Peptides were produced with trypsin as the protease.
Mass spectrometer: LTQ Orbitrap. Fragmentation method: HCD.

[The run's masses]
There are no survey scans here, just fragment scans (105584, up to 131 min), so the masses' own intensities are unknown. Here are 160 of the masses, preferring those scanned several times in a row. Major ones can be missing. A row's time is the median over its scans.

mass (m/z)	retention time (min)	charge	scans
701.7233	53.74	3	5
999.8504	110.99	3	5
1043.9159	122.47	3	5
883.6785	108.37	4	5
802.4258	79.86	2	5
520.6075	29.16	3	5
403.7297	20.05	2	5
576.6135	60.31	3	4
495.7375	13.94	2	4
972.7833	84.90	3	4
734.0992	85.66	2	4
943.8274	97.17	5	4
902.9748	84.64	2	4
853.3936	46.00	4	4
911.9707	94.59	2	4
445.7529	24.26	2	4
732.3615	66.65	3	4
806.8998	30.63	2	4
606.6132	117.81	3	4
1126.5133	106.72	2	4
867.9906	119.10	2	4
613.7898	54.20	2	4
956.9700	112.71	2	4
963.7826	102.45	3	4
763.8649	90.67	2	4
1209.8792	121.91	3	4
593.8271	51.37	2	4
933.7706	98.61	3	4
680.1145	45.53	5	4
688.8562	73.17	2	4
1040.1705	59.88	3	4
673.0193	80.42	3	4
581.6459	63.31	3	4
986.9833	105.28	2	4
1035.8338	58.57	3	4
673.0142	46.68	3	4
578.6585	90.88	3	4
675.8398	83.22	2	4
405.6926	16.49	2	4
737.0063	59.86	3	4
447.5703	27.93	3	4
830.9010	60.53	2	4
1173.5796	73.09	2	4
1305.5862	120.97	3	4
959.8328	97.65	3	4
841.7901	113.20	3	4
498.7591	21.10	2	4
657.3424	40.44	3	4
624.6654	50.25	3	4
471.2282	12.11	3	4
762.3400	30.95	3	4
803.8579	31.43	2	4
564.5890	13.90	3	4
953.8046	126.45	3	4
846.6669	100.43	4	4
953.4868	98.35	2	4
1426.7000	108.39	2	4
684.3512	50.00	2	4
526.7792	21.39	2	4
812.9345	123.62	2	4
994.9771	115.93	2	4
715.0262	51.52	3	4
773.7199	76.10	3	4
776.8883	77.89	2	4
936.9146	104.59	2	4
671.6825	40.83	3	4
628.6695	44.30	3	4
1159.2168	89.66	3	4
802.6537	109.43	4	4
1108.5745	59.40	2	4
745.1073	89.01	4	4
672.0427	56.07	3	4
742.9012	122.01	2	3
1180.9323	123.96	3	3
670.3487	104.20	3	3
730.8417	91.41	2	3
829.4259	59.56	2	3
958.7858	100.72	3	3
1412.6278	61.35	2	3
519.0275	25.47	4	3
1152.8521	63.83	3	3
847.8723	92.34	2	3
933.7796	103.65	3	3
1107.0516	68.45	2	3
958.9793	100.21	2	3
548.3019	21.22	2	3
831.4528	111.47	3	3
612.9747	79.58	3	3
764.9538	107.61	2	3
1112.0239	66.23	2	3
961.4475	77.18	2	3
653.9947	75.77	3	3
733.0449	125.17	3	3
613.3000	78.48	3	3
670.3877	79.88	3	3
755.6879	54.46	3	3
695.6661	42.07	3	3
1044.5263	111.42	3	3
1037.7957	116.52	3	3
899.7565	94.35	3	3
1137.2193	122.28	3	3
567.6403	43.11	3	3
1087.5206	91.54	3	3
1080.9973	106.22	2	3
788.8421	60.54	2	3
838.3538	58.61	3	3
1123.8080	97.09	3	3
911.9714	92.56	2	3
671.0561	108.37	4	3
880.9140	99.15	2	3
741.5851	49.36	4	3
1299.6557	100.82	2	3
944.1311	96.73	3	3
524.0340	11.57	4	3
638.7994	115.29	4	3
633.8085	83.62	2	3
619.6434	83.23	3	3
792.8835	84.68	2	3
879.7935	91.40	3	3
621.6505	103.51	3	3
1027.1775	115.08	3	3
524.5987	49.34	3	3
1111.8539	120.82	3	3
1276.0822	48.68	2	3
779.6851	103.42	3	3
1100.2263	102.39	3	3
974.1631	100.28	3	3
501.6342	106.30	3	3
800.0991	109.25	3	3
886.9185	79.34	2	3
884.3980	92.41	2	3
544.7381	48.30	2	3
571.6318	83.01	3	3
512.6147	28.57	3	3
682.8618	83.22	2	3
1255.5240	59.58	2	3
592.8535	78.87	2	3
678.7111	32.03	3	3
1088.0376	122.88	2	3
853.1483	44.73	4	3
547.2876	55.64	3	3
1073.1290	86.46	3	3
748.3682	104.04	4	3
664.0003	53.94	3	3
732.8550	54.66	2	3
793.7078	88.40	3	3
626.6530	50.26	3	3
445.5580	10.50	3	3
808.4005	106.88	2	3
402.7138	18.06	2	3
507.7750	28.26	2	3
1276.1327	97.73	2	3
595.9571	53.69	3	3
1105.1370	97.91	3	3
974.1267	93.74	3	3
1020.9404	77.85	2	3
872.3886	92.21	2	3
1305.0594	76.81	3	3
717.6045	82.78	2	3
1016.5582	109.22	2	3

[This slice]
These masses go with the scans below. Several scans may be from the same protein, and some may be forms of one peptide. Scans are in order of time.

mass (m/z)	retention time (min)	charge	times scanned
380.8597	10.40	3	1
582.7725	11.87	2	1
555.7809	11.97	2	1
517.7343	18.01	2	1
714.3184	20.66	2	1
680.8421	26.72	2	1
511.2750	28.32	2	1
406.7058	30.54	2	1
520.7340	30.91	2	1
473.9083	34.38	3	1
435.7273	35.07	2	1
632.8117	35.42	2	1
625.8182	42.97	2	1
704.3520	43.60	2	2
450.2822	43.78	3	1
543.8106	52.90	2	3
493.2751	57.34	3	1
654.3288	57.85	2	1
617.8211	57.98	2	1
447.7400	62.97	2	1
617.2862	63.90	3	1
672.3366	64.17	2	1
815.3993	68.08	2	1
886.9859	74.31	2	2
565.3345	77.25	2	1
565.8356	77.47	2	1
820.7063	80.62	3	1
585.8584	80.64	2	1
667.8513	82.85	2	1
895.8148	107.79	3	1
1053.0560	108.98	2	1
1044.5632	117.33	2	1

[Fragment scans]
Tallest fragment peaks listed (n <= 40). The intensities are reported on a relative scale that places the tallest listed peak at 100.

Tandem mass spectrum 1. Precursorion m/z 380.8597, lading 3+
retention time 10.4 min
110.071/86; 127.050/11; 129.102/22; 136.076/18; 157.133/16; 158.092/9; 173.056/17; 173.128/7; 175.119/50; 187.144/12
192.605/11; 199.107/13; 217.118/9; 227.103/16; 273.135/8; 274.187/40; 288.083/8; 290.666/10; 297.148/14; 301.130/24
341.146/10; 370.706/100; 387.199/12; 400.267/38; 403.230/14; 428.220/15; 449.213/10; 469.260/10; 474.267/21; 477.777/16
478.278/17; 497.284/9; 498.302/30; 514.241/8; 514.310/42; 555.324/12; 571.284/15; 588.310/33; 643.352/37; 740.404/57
First choice: IGDDPENPKR, 99%
Assigned peaks: y1-NH3 = 158.09, internal GD = 173.06, y1 = 175.12, internal PE-CO = 199.11, internal PE = 227.10, internal GDD = 288.08, internal PEN = 341.15, y6 2+ = 370.71, y3 = 400.27, y7 2+ = 428.22, y4-NH3 = 497.28, y9 2+ = 514.24, y4 = 514.31, y5 = 643.35, y6 = 740.40

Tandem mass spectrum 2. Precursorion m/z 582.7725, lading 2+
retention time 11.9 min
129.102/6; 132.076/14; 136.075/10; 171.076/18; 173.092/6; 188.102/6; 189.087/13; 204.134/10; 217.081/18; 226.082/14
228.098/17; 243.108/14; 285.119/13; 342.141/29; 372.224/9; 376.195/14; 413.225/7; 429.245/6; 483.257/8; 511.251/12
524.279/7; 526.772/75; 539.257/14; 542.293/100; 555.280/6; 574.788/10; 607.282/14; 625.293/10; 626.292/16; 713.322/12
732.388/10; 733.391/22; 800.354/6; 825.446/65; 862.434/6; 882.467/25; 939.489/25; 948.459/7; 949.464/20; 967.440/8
First choice: TDSEGADLTQK, 60%
Assigned peaks: y1-H2O = 129.10, a2 = 189.09, b2 = 217.08, y7 = 732.39, y9 = 948.46

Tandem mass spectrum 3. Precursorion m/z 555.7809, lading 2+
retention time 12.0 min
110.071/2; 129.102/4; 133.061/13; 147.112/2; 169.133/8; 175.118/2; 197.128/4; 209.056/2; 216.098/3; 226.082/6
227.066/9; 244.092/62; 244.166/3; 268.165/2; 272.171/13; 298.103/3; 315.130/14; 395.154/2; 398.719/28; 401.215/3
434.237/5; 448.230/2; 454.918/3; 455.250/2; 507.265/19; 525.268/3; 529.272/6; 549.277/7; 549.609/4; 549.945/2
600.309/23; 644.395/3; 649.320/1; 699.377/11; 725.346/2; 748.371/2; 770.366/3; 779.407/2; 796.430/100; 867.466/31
First choice: DQAPVAQEPR, 99%
Assigned peaks: internal PV-CO = 169.13, y1 = 175.12, internal PV = 197.13, a2 = 216.10, b2-H2O = 226.08, b2-NH3 = 227.07, b2 = 244.09, internal APV = 268.17, y2 = 272.17, b3-NH3 = 298.10, b3 = 315.13, b4-NH3 = 395.15, y7 2+ = 398.72, y3 = 401.22, y8 2+ = 434.24, internal PVAQE = 525.27, y4 = 529.27, y5 = 600.31, y6 = 699.38, y7-NH3 = 779.41, y7 = 796.43, y8 = 867.47

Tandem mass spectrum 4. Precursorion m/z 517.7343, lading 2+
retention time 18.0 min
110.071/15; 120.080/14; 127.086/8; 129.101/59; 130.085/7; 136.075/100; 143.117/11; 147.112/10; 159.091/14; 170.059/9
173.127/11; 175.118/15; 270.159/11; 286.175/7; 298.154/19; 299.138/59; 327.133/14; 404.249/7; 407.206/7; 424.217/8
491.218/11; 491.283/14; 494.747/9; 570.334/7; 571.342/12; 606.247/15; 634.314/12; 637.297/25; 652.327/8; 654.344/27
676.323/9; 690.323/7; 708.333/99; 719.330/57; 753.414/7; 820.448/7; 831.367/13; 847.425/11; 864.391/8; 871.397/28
First choice: YYATETMR, 99%
Assigned peaks: imm Y = 136.08, y1 = 175.12, a2 = 299.14, b2 = 327.13, y3 = 407.21, y5 = 637.30, y6-H2O = 690.32, y6 = 708.33, y7 = 871.40

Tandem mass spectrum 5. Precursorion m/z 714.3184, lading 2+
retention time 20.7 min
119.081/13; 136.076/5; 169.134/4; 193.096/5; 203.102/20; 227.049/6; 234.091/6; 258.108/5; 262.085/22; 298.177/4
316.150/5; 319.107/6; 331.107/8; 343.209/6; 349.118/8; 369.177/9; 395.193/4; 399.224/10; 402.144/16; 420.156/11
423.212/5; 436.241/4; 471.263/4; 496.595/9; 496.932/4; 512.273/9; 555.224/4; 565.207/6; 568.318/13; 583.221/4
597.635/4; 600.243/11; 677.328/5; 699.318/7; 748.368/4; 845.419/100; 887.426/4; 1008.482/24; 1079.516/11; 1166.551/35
First choice: TC(cam)SAYPAC(cam)AAEVK, 99%
Assigned peaks: imm Y = 136.08, a2 = 234.09, b2 = 262.09, internal C(cam)SA = 319.11, b3-H2O = 331.11, b3 = 349.12, b4-H2O = 402.14, b4 = 420.16, y8 2+ = 423.21, a5 = 555.22, b5-H2O = 565.21, b5 = 583.22, internal PAC(cam)AAE = 600.24, y6 = 677.33, y7 = 748.37, y8 = 845.42, y9 = 1008.48, y10 = 1079.52, y11 = 1166.55

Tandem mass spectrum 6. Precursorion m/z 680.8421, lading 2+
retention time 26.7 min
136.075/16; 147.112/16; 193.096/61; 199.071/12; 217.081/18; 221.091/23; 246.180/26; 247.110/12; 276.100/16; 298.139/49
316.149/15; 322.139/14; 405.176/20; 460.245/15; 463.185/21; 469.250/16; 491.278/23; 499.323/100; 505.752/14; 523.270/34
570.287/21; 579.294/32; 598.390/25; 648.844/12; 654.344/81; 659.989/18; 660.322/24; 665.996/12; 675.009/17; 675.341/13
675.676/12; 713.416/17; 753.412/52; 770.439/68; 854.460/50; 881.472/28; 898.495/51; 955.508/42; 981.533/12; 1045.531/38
First choice: DTVM(ox)QGDVPGVVK, 99%
Assigned peaks: y1 = 147.11, b2-H2O = 199.07, b2 = 217.08, y2 = 246.18, internal VM(ox) = 247.11, internal M(ox)Q = 276.10, b3-H2O = 298.14, b3 = 316.15, b4 = 463.19, y5 = 499.32, y10 2+ = 523.27, y6 = 598.39, precursor-CH4SO 2+ = 648.84, y7 = 713.42, y8-NH3 = 753.41, y8 = 770.44, y9-NH3 = 881.47, y9 = 898.50, y10-CH4SO = 981.53, y10 = 1045.53

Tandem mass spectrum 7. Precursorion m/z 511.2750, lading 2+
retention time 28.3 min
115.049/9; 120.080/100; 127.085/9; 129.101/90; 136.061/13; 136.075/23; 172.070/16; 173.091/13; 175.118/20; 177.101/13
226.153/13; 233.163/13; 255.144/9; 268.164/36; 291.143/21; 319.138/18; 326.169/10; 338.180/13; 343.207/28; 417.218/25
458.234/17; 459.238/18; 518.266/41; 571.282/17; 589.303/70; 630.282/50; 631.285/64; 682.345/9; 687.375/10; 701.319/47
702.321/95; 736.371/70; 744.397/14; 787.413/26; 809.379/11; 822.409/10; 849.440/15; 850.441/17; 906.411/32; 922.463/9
First choice: ATLFATGGAGR, 99%
Assigned peaks: imm F = 120.08, b2 = 173.09, y1 = 175.12, b3-H2O = 268.16, y5 = 417.22, y6 = 518.27, y7 = 589.30, y8 = 736.37

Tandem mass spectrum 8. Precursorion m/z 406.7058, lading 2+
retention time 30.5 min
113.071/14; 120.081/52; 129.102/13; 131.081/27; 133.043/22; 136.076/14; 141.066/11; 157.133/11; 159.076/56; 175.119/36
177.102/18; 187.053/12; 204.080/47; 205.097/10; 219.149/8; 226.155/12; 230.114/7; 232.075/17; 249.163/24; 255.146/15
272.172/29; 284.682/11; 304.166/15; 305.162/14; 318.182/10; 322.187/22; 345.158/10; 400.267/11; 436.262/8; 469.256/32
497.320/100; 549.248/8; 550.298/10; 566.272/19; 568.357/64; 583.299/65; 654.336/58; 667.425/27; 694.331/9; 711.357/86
First choice: TGANFFR, 99%
Assigned peaks: imm F = 120.08, a2 = 131.08, b2-H2O = 141.07, b2 = 159.08, y1 = 175.12, b3 = 230.11, y2-NH3 = 305.16, y2 = 322.19, y3 = 469.26, y4-NH3 = 566.27, y4 = 583.30, y5 = 654.34, y6-NH3 = 694.33, y6 = 711.36

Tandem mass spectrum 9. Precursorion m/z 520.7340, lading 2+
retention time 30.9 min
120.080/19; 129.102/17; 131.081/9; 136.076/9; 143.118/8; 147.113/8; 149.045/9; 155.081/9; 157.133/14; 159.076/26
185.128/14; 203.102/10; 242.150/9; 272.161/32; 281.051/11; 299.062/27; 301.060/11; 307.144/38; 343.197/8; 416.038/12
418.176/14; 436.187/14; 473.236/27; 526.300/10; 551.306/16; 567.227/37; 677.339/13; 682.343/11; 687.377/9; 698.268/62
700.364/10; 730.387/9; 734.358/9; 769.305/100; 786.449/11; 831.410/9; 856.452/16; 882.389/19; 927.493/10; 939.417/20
First choice: TGLAMMEC(cam)K, 99%
Assigned peaks: y1-H2O = 129.10, a2 = 131.08, y1 = 147.11, internal LA-CO = 157.13, b2 = 159.08, internal LA = 185.13, internal GLA = 242.15, b3 = 272.16, y2 = 307.14, b4 = 343.20, y3-H2O = 418.18, y3 = 436.19, y4 = 567.23, y5 = 698.27, y6 = 769.31, y7 = 882.39, y8 = 939.42

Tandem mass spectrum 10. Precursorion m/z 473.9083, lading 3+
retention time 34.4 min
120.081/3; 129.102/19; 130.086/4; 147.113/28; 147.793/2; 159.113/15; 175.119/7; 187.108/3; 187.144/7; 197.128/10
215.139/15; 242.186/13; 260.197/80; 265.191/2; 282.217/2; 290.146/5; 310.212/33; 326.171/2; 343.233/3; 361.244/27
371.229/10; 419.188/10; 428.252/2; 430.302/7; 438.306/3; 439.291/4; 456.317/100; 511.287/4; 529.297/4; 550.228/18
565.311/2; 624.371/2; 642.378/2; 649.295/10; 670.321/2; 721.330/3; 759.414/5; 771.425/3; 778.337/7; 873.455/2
First choice: SVTAGMNPMDLKR, 90%
Assigned peaks: a2 = 159.11, y1 = 175.12, b2 = 187.11, y6 = 759.41, y7 = 873.46

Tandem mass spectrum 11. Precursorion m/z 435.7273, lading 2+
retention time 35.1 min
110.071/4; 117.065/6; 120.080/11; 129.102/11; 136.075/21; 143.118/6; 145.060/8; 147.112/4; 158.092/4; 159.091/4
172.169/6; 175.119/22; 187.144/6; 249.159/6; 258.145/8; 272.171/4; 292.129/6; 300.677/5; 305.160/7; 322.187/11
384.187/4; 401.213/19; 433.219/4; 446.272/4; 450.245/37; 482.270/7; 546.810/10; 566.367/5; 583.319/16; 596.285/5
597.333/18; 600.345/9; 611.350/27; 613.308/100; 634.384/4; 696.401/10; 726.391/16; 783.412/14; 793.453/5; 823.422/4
First choice: SGLYQFR, 99%
Assigned peaks: a2 = 117.07, imm F = 120.08, imm Y = 136.08, b2 = 145.06, y1-NH3 = 158.09, y1 = 175.12, b3 = 258.15, internal YQ = 292.13, y2-NH3 = 305.16, y2 = 322.19, y3-NH3 = 433.22, y3 = 450.25, y4-NH3 = 596.29, y4 = 613.31, y5 = 726.39, y6 = 783.41

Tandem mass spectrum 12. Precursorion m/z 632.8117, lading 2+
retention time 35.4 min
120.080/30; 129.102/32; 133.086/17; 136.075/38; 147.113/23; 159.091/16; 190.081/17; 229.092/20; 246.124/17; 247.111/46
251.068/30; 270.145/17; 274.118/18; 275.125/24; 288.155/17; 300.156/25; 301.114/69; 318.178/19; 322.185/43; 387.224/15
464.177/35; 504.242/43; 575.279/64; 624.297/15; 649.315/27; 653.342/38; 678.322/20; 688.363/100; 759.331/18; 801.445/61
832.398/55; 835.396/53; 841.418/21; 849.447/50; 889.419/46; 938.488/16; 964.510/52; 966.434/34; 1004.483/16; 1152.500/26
First choice: N(deam)GQYILAGEGNK, 98%
Assigned peaks: y1-H2O = 129.10, imm Y = 136.08, y1 = 147.11, b3 = 301.11, y3 = 318.18, b4 = 464.18, y5 = 504.24, y6 = 575.28, precursor-NH3 2+ = 624.30, y7 = 688.36, y8 = 801.45, y9 = 964.51

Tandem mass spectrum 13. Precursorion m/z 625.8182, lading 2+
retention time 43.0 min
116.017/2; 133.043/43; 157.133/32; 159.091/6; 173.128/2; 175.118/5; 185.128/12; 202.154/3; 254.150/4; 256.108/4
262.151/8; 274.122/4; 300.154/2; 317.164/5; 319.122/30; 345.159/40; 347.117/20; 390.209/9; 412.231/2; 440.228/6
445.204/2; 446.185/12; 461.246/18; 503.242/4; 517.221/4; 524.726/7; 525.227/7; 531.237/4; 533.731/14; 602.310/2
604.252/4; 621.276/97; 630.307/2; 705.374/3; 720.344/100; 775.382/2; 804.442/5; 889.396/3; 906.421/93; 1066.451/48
First choice: DALM(ox)VDTLAGTK, 90%
Assigned peaks: b3 = 300.15, y7 = 705.37, y8 = 804.44
Probably co-isolated: ALC(cam)WVC(cam)AQSR, charge 2, m/z 625.79; its peaks: y1 = 175.12, b2 = 185.13, y2 = 262.15, b3 = 345.16, y3 = 390.21, y4 = 461.25, b4 = 531.24, y5 = 621.28, b5 = 630.31, y6 = 720.34, y7 = 906.42, y8 = 1066.45

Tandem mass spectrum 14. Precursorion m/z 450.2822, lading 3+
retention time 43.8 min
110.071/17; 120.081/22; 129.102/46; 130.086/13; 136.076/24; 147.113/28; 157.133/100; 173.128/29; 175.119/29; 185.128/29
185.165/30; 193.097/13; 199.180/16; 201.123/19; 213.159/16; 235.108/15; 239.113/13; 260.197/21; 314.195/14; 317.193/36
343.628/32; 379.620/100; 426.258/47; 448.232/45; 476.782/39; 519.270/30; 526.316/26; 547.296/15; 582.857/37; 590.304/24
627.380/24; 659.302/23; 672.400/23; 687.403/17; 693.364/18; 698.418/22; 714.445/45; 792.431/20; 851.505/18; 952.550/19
First choice: ALLVTHGGQVLLK, 99%
Assigned peaks: imm H = 110.07, y1-H2O = 129.10, y1-NH3 = 130.09, y1 = 147.11, a2 = 157.13, b2 = 185.13, y2 = 260.20, y8 2+ = 426.26, y9 2+ = 476.78, y10 2+ = 526.32, y11 2+ = 582.86, y7 = 714.45, y8 = 851.51, y9 = 952.55

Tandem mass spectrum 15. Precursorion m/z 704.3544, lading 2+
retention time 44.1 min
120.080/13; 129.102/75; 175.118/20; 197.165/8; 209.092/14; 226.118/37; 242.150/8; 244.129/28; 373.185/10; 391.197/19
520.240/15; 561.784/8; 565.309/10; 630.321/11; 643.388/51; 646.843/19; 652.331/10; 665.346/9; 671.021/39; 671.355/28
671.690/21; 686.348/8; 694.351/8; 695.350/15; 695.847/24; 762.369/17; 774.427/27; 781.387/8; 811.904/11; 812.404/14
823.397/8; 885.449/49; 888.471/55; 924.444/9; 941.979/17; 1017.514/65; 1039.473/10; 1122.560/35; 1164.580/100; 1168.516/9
First choice: DKFENMGAQLVR, 99%
Assigned peaks: imm F = 120.08, y1 = 175.12, b2-H2O = 226.12, internal QL = 242.15, b2 = 244.13, b3-H2O = 373.19, b3 = 391.20, b4 = 520.24, y6 = 643.39, y11 2+ = 646.84, precursor-H2O 2+ = 695.35, precursor-NH3 2+ = 695.85, y7 = 774.43, y8 = 888.47, y9 = 1017.51, y10 = 1164.58

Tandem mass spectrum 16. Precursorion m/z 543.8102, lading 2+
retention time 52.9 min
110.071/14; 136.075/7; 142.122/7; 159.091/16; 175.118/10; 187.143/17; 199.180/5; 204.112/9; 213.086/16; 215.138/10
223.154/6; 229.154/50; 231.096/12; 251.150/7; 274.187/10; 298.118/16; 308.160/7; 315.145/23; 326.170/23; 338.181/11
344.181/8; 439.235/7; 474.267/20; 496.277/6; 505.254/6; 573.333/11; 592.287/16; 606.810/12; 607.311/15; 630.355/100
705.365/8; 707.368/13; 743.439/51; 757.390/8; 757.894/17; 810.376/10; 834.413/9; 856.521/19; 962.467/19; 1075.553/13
First choice: ETILGVAEVR, 99%
Assigned peaks: y1 = 175.12, b2-H2O = 213.09, b2 = 231.10, y2 = 274.19, b3-H2O = 326.17, b3 = 344.18, y4 = 474.27, b5-H2O = 496.28, y5 = 573.33, y6 = 630.36, y7 = 743.44, y8 = 856.52
Probably co-isolated: LTSIHIQELSC(cam)VAR, charge 3, m/z 542.96; its peaks: b2 = 215.14, y4 = 505.25, y5 = 592.29, y6 = 705.37, y7 = 834.41, y8 = 962.47, y9 = 1075.55

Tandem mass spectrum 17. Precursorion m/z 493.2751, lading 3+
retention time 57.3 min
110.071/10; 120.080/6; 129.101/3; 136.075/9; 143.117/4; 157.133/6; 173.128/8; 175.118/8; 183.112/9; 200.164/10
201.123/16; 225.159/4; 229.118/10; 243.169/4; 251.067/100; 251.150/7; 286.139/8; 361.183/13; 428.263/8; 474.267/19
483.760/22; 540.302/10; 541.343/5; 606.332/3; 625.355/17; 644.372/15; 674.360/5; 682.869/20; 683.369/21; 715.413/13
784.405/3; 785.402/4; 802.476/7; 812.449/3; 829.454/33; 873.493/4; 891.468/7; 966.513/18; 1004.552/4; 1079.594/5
First choice: LDGILHNAGILGER, 99%
Assigned peaks: imm H = 110.07, y1 = 175.12, a2 = 201.12, b2 = 229.12, internal LH = 251.15, b3 = 286.14, y3 = 361.18, y4 = 474.27, y9 2+ = 483.76, y10 2+ = 540.30, y12 2+ = 625.36, y6 = 644.37, y13-NH3 2+ = 674.36, y13 2+ = 682.87, y13 2+ iso1 = 683.37, y7 = 715.41, y8 = 829.45, b9 = 891.47, y9 = 966.51, b10 = 1004.55, y10 = 1079.59

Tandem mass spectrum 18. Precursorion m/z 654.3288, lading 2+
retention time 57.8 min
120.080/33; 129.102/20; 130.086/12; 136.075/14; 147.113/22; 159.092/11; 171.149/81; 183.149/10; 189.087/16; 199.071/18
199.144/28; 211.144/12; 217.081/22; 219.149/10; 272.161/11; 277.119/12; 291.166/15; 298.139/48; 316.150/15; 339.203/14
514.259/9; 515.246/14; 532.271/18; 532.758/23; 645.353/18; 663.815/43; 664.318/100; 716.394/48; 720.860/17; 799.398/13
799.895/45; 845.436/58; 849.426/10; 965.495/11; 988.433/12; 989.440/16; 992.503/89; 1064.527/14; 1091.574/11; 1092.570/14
First choice: DTVFEAIQQEK, 99%
Assigned peaks: imm F = 120.08, y1-H2O = 129.10, y1-NH3 = 130.09, y1 = 147.11, a2 = 189.09, b2-H2O = 199.07, b2 = 217.08, internal FE = 277.12, b3-H2O = 298.14, b3 = 316.15, y4-H2O = 514.26, y4-NH3 = 515.25, y4 = 532.27, y5 = 645.35, y6 = 716.39, y7 = 845.44, y8 = 992.50, y9 = 1091.57, y9 iso1 = 1092.57

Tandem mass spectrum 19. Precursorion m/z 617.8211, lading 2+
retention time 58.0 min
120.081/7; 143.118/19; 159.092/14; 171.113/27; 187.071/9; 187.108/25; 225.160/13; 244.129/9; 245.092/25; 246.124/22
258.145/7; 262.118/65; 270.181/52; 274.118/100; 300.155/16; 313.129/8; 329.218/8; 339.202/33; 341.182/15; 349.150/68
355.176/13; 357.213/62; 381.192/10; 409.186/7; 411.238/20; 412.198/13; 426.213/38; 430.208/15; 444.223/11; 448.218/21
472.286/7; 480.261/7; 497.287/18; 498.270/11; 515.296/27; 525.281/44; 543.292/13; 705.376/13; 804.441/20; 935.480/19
Compared with scan 13, the neutral mass is about 15.99 Da lighter. Shared peaks include scan 13's b3, y7 and y8.
First choice: DALMVDTLAGTK, 90%
Assigned peaks: b2 = 187.07, b3 = 300.16, y7 = 705.38, y8 = 804.44, y9 = 935.48

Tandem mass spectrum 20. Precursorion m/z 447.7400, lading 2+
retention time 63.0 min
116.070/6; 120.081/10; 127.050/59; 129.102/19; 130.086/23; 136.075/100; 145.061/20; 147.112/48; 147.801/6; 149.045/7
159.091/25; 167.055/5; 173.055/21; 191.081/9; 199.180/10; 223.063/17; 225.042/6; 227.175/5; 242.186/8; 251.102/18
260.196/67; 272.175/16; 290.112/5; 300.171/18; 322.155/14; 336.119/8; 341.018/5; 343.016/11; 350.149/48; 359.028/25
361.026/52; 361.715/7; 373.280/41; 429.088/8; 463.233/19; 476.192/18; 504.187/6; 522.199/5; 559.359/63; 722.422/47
First choice: GDYWILK, 99%
Assigned peaks: y1-H2O = 129.10, y1-NH3 = 130.09, imm Y = 136.08, a2 = 145.06, y1 = 147.11, imm W = 159.09, b2 = 173.06, internal IL-CO = 199.18, internal IL = 227.18, y2-H2O = 242.19, y2 = 260.20, internal WI-CO = 272.18, internal WI = 300.17, internal YW-CO = 322.16, b3 = 336.12, internal YW = 350.15, y5 2+ = 361.72, y3 = 373.28, internal YWI = 463.23, b4-H2O = 504.19, b4 = 522.20, y4 = 559.36, y5 = 722.42

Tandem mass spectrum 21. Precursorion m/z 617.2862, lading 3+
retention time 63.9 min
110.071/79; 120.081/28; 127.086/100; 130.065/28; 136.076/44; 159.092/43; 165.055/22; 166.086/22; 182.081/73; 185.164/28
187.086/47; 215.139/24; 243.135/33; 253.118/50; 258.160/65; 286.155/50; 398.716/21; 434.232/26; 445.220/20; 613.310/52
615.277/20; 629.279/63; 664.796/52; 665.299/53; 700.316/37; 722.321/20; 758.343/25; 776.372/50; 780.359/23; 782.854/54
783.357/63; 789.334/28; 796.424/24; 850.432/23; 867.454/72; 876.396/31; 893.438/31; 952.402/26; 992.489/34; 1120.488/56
First choice: VWTNC(cam)YHLYPAHAAF, 90%
Assigned peaks: imm H = 110.07, imm F = 120.08, imm Y = 136.08, imm W = 159.09, y1 = 166.09, a2 = 258.16, b2 = 286.16, y4 = 445.22, y6 = 613.31, y7 = 776.37, y13 2+ = 782.85, y13 2+ iso1 = 783.36

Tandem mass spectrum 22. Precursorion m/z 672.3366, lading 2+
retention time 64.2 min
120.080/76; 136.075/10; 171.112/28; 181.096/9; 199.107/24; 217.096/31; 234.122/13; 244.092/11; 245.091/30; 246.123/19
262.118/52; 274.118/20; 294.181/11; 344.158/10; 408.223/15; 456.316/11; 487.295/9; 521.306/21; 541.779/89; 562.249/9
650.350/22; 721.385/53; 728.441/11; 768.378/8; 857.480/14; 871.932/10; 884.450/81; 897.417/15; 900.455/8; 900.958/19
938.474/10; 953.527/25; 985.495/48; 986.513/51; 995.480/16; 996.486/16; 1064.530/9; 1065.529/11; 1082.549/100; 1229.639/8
First choice: FNPTYAELNFK, 99%
Assigned peaks: imm F = 120.08, imm Y = 136.08, internal PT-CO = 171.11, internal PT-H2O = 181.10, internal PT = 199.11, a2 = 234.12, b2-NH3 = 245.09, b2 = 262.12, y2 = 294.18, y3 = 408.22, y4 = 521.31, y9 2+ = 541.78, internal PTYAE = 562.25, y5 = 650.35, y6 = 721.39, y7 = 884.45, y8 = 985.50, y9-H2O = 1064.53, y9-NH3 = 1065.53, y9 = 1082.55

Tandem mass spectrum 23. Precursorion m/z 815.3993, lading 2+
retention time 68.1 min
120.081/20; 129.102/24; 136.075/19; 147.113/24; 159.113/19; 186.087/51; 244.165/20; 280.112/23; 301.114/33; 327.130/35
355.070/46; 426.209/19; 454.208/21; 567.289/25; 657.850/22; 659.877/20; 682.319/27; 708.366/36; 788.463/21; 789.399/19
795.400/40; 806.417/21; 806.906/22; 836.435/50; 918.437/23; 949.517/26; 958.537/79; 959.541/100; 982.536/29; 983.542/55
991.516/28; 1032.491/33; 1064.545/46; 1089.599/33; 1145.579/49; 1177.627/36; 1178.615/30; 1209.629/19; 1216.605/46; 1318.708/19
First choice: NADLALNEDVEDLAK, 99%
Assigned peaks: y1-H2O = 129.10, y1 = 147.11, b2 = 186.09, b3 = 301.11, y7 = 789.40, y8 = 918.44, y9 = 1032.49, y11 = 1216.61

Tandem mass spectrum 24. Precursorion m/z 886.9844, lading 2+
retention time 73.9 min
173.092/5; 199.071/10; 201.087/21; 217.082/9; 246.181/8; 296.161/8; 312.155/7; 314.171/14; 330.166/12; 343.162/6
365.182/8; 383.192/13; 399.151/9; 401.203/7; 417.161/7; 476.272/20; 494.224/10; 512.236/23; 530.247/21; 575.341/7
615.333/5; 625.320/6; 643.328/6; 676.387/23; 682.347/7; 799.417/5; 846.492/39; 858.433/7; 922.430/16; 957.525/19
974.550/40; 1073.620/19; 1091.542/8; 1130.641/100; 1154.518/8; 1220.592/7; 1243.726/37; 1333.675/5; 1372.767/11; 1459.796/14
First choice: EALSEIGVQGITVTEVK, 99%
Assigned peaks: a2 = 173.09, internal SE-H2O = 199.07, b2 = 201.09, internal SE = 217.08, y2 = 246.18, b3-H2O = 296.16, internal LSE-H2O = 312.16, b3 = 314.17, internal LSE = 330.17, b4-H2O = 383.19, b4 = 401.20, y4 = 476.27, b5-H2O = 512.24, b5 = 530.25, y5 = 575.34, a6 = 615.33, b6-H2O = 625.32, b6 = 643.33, y6 = 676.39, b7-H2O = 682.35, b8 = 799.42, y8 = 846.49, y9-NH3 = 957.53, y9 = 974.55, y10 = 1073.62, y11 = 1130.64, y12 = 1243.73, y13 = 1372.77, y14 = 1459.80

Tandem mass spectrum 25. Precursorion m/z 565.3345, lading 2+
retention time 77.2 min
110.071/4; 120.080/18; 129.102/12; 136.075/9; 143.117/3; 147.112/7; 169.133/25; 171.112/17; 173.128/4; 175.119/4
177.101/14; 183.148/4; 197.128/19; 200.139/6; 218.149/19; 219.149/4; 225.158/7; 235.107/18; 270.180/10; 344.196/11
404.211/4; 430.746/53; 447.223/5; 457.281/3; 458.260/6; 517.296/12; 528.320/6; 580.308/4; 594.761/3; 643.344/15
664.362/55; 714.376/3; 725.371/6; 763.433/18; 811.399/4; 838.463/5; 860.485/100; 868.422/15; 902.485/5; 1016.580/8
First choice: IGVPVFLADAK, 99%
Assigned peaks: imm F = 120.08, y1-H2O = 129.10, a2 = 143.12, y1 = 147.11, internal VP-CO = 169.13, b2 = 171.11, internal VP = 197.13, y2-H2O = 200.14, y2 = 218.15, b3 = 270.18, internal PVF = 344.20, y4 = 404.21, y8 2+ = 430.75, internal FLAD = 447.22, internal PVFL = 457.28, y5 = 517.30, internal PVFLA = 528.32, internal PVFLAD = 643.34, y6 = 664.36, y7 = 763.43, y8 = 860.49, y10 = 1016.58

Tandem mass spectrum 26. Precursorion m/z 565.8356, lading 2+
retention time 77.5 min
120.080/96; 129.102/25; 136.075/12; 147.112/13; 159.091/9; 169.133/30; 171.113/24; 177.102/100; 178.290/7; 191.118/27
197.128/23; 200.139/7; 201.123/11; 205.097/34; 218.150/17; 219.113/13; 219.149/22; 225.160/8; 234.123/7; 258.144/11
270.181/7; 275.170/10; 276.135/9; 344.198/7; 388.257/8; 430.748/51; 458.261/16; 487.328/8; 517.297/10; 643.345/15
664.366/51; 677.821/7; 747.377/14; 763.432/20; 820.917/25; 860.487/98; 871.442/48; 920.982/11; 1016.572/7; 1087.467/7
First choice: IGVPVFLADAK selected as M+1, 99%
Assigned peaks: imm F = 120.08, y1-H2O = 129.10, y1 = 147.11, internal VP-CO = 169.13, b2 = 171.11, internal VP = 197.13, y2-H2O = 200.14, y2-NH3 = 201.12, y2 = 218.15, b3 = 270.18, internal PVF = 344.20, y8 2+ = 430.75, y5 = 517.30, internal PVFLAD = 643.35, y6 = 664.37, y7 = 763.43, y8 = 860.49, y10 = 1016.57

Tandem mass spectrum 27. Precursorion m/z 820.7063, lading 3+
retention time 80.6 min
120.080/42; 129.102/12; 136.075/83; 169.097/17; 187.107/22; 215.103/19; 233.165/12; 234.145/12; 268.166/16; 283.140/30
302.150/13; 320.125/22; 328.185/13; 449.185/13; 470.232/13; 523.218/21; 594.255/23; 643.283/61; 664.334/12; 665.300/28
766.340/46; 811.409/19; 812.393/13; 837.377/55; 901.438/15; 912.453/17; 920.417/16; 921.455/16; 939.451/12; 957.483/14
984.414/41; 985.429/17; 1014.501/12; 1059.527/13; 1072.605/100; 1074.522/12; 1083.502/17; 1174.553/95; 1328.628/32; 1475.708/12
First choice: DVLAAGHFTFDPGFMATASC(cam)ESK selected as M+1, 98%
Assigned peaks: imm F = 120.08, y1-H2O = 129.10, a2 = 187.11, b2 = 215.10, y2 = 234.15, internal PGF = 302.15, b3 = 328.19, y4 = 523.22, y12 2+ = 643.28, b8 = 811.41, b9 = 912.45, y9 = 984.41, b10 = 1059.53, b11 = 1174.55, b13 = 1328.63, b14 = 1475.71

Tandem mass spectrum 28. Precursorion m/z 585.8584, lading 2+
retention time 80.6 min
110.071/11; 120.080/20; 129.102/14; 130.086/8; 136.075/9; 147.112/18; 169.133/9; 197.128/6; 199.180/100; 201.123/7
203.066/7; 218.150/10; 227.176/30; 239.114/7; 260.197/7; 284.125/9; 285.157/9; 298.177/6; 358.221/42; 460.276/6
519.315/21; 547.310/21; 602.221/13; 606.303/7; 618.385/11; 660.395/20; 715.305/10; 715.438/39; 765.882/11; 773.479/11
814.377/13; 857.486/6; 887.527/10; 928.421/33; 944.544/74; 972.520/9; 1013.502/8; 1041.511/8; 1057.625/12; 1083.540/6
First choice: LLGNLLGETLK, 99%
Assigned peaks: y1-H2O = 129.10, y1-NH3 = 130.09, y1 = 147.11, a2 = 199.18, b2 = 227.18, y2 = 260.20, internal LGN = 285.16, y5 = 547.31, y6 = 660.40, y7 = 773.48, y8 = 887.53, y9 = 944.54, y10 = 1057.63

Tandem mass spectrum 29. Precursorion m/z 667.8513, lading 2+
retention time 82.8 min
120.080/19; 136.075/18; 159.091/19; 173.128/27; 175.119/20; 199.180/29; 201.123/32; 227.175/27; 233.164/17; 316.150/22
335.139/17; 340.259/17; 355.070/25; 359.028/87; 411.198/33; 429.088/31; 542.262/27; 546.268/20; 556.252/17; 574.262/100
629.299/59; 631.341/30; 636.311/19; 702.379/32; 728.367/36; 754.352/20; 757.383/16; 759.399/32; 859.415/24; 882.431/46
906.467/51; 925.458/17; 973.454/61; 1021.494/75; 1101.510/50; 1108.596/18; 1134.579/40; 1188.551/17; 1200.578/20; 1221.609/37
First choice: ISLDFQDIEVR, 99%
Assigned peaks: imm F = 120.08, a2 = 173.13, y1 = 175.12, b2 = 201.12, internal SLD = 316.15, y5 = 631.34, y6 = 759.40, y7 = 906.47, y8 = 1021.49, y9 = 1134.58, y10 = 1221.61

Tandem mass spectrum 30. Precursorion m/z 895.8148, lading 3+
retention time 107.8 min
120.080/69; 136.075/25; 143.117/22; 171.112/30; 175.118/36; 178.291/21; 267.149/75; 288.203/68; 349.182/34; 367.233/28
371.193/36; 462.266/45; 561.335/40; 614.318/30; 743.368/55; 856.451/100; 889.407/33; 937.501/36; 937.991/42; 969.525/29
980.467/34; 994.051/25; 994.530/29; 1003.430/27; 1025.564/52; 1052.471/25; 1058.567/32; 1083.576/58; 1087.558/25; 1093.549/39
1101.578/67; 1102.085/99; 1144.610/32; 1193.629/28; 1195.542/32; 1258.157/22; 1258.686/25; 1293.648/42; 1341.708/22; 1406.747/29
First choice: AVEALSQIGRPFAYVNILENPDIR, 99%
Assigned peaks: imm F = 120.08, imm Y = 136.08, a2 = 143.12, b2 = 171.11, y1 = 175.12, y2 = 288.20, b4 = 371.19, y5 = 614.32, y6 = 743.37, y7 = 856.45, y16 2+ = 937.50, y8 = 969.53, y17 2+ = 994.05, b10 = 1025.56, y9 = 1083.58, y19 2+ = 1101.58, y19 2+ iso1 = 1102.09, y21 2+ = 1193.63, y22 2+ = 1258.16

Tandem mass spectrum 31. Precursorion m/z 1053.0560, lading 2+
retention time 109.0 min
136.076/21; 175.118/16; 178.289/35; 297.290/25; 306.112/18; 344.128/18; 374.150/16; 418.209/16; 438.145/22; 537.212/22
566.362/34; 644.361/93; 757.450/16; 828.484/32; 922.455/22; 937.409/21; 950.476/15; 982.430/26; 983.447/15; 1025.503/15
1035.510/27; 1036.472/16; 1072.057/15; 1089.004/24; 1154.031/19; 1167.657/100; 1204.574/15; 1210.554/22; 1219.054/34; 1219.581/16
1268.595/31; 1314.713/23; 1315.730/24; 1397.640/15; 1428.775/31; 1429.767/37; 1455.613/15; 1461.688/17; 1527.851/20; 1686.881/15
First choice: GM(ox)TLSAVNFPEIALPLTEGK selected as M+1, 90%
Assigned peaks: b3 = 306.11, y6 = 644.36, y7 = 757.45, y8 = 828.48, y11 = 1167.66, y12 = 1314.71, y13 = 1428.78, y13 iso1 = 1429.77, y14 = 1527.85

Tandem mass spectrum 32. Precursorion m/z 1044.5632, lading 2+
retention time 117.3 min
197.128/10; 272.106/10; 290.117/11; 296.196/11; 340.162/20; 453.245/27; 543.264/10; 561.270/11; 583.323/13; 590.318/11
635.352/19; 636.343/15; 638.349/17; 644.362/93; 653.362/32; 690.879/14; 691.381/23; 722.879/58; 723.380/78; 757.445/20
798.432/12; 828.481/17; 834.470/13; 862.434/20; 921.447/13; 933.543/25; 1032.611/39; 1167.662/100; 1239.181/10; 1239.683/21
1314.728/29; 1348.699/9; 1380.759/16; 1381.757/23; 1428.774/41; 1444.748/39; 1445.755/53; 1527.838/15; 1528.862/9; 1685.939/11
First choice: GMTLSAVNFPEIALPLTEGK, 90%
Assigned peaks: b3-H2O = 272.11, b3 = 290.12, b6-H2O = 543.26, b6 = 561.27, y6 = 644.36, y7 = 757.45, y8 = 828.48, b9 = 921.45, y11 = 1167.66, y12 = 1314.73, y13 = 1428.77, b14 = 1444.75, b14 iso1 = 1445.76, y14 = 1527.84

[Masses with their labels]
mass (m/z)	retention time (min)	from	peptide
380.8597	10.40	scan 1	IGDDPENPKR
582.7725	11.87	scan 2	TDSEGADLTQK (uncertain)
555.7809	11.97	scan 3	DQAPVAQEPR
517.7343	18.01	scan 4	YYATETMR
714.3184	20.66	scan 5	TC(cam)SAYPAC(cam)AAEVK
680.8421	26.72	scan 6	DTVM(ox)QGDVPGVVK
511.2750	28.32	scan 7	ATLFATGGAGR
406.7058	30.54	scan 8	TGANFFR
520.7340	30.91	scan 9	TGLAMMEC(cam)K
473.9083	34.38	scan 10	SVTAGMNPMDLKR
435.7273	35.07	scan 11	SGLYQFR
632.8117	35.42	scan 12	N(deam)GQYILAGEGNK
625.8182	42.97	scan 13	DALM(ox)VDTLAGTK
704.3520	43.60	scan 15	DKFENMGAQLVR
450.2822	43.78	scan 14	ALLVTHGGQVLLK
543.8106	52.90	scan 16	ETILGVAEVR
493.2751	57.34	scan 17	LDGILHNAGILGER
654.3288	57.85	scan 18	DTVFEAIQQEK
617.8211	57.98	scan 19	DALMVDTLAGTK
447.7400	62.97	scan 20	GDYWILK
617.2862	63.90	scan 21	VWTNC(cam)YHLYPAHAAF
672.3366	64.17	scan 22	FNPTYAELNFK
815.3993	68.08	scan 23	NADLALNEDVEDLAK
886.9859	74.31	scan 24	EALSEIGVQGITVTEVK
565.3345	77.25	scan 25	IGVPVFLADAK
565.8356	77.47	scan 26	IGVPVFLADAK selected as M+1
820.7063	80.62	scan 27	DVLAAGHFTFDPGFMATASC(cam)ESK selected as M+1
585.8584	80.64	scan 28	LLGNLLGETLK
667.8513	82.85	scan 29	ISLDFQDIEVR
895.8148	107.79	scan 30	AVEALSQIGRPFAYVNILENPDIR
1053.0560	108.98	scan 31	GM(ox)TLSAVNFPEIALPLTEGK selected as M+1
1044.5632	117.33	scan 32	GMTLSAVNFPEIALPLTEGK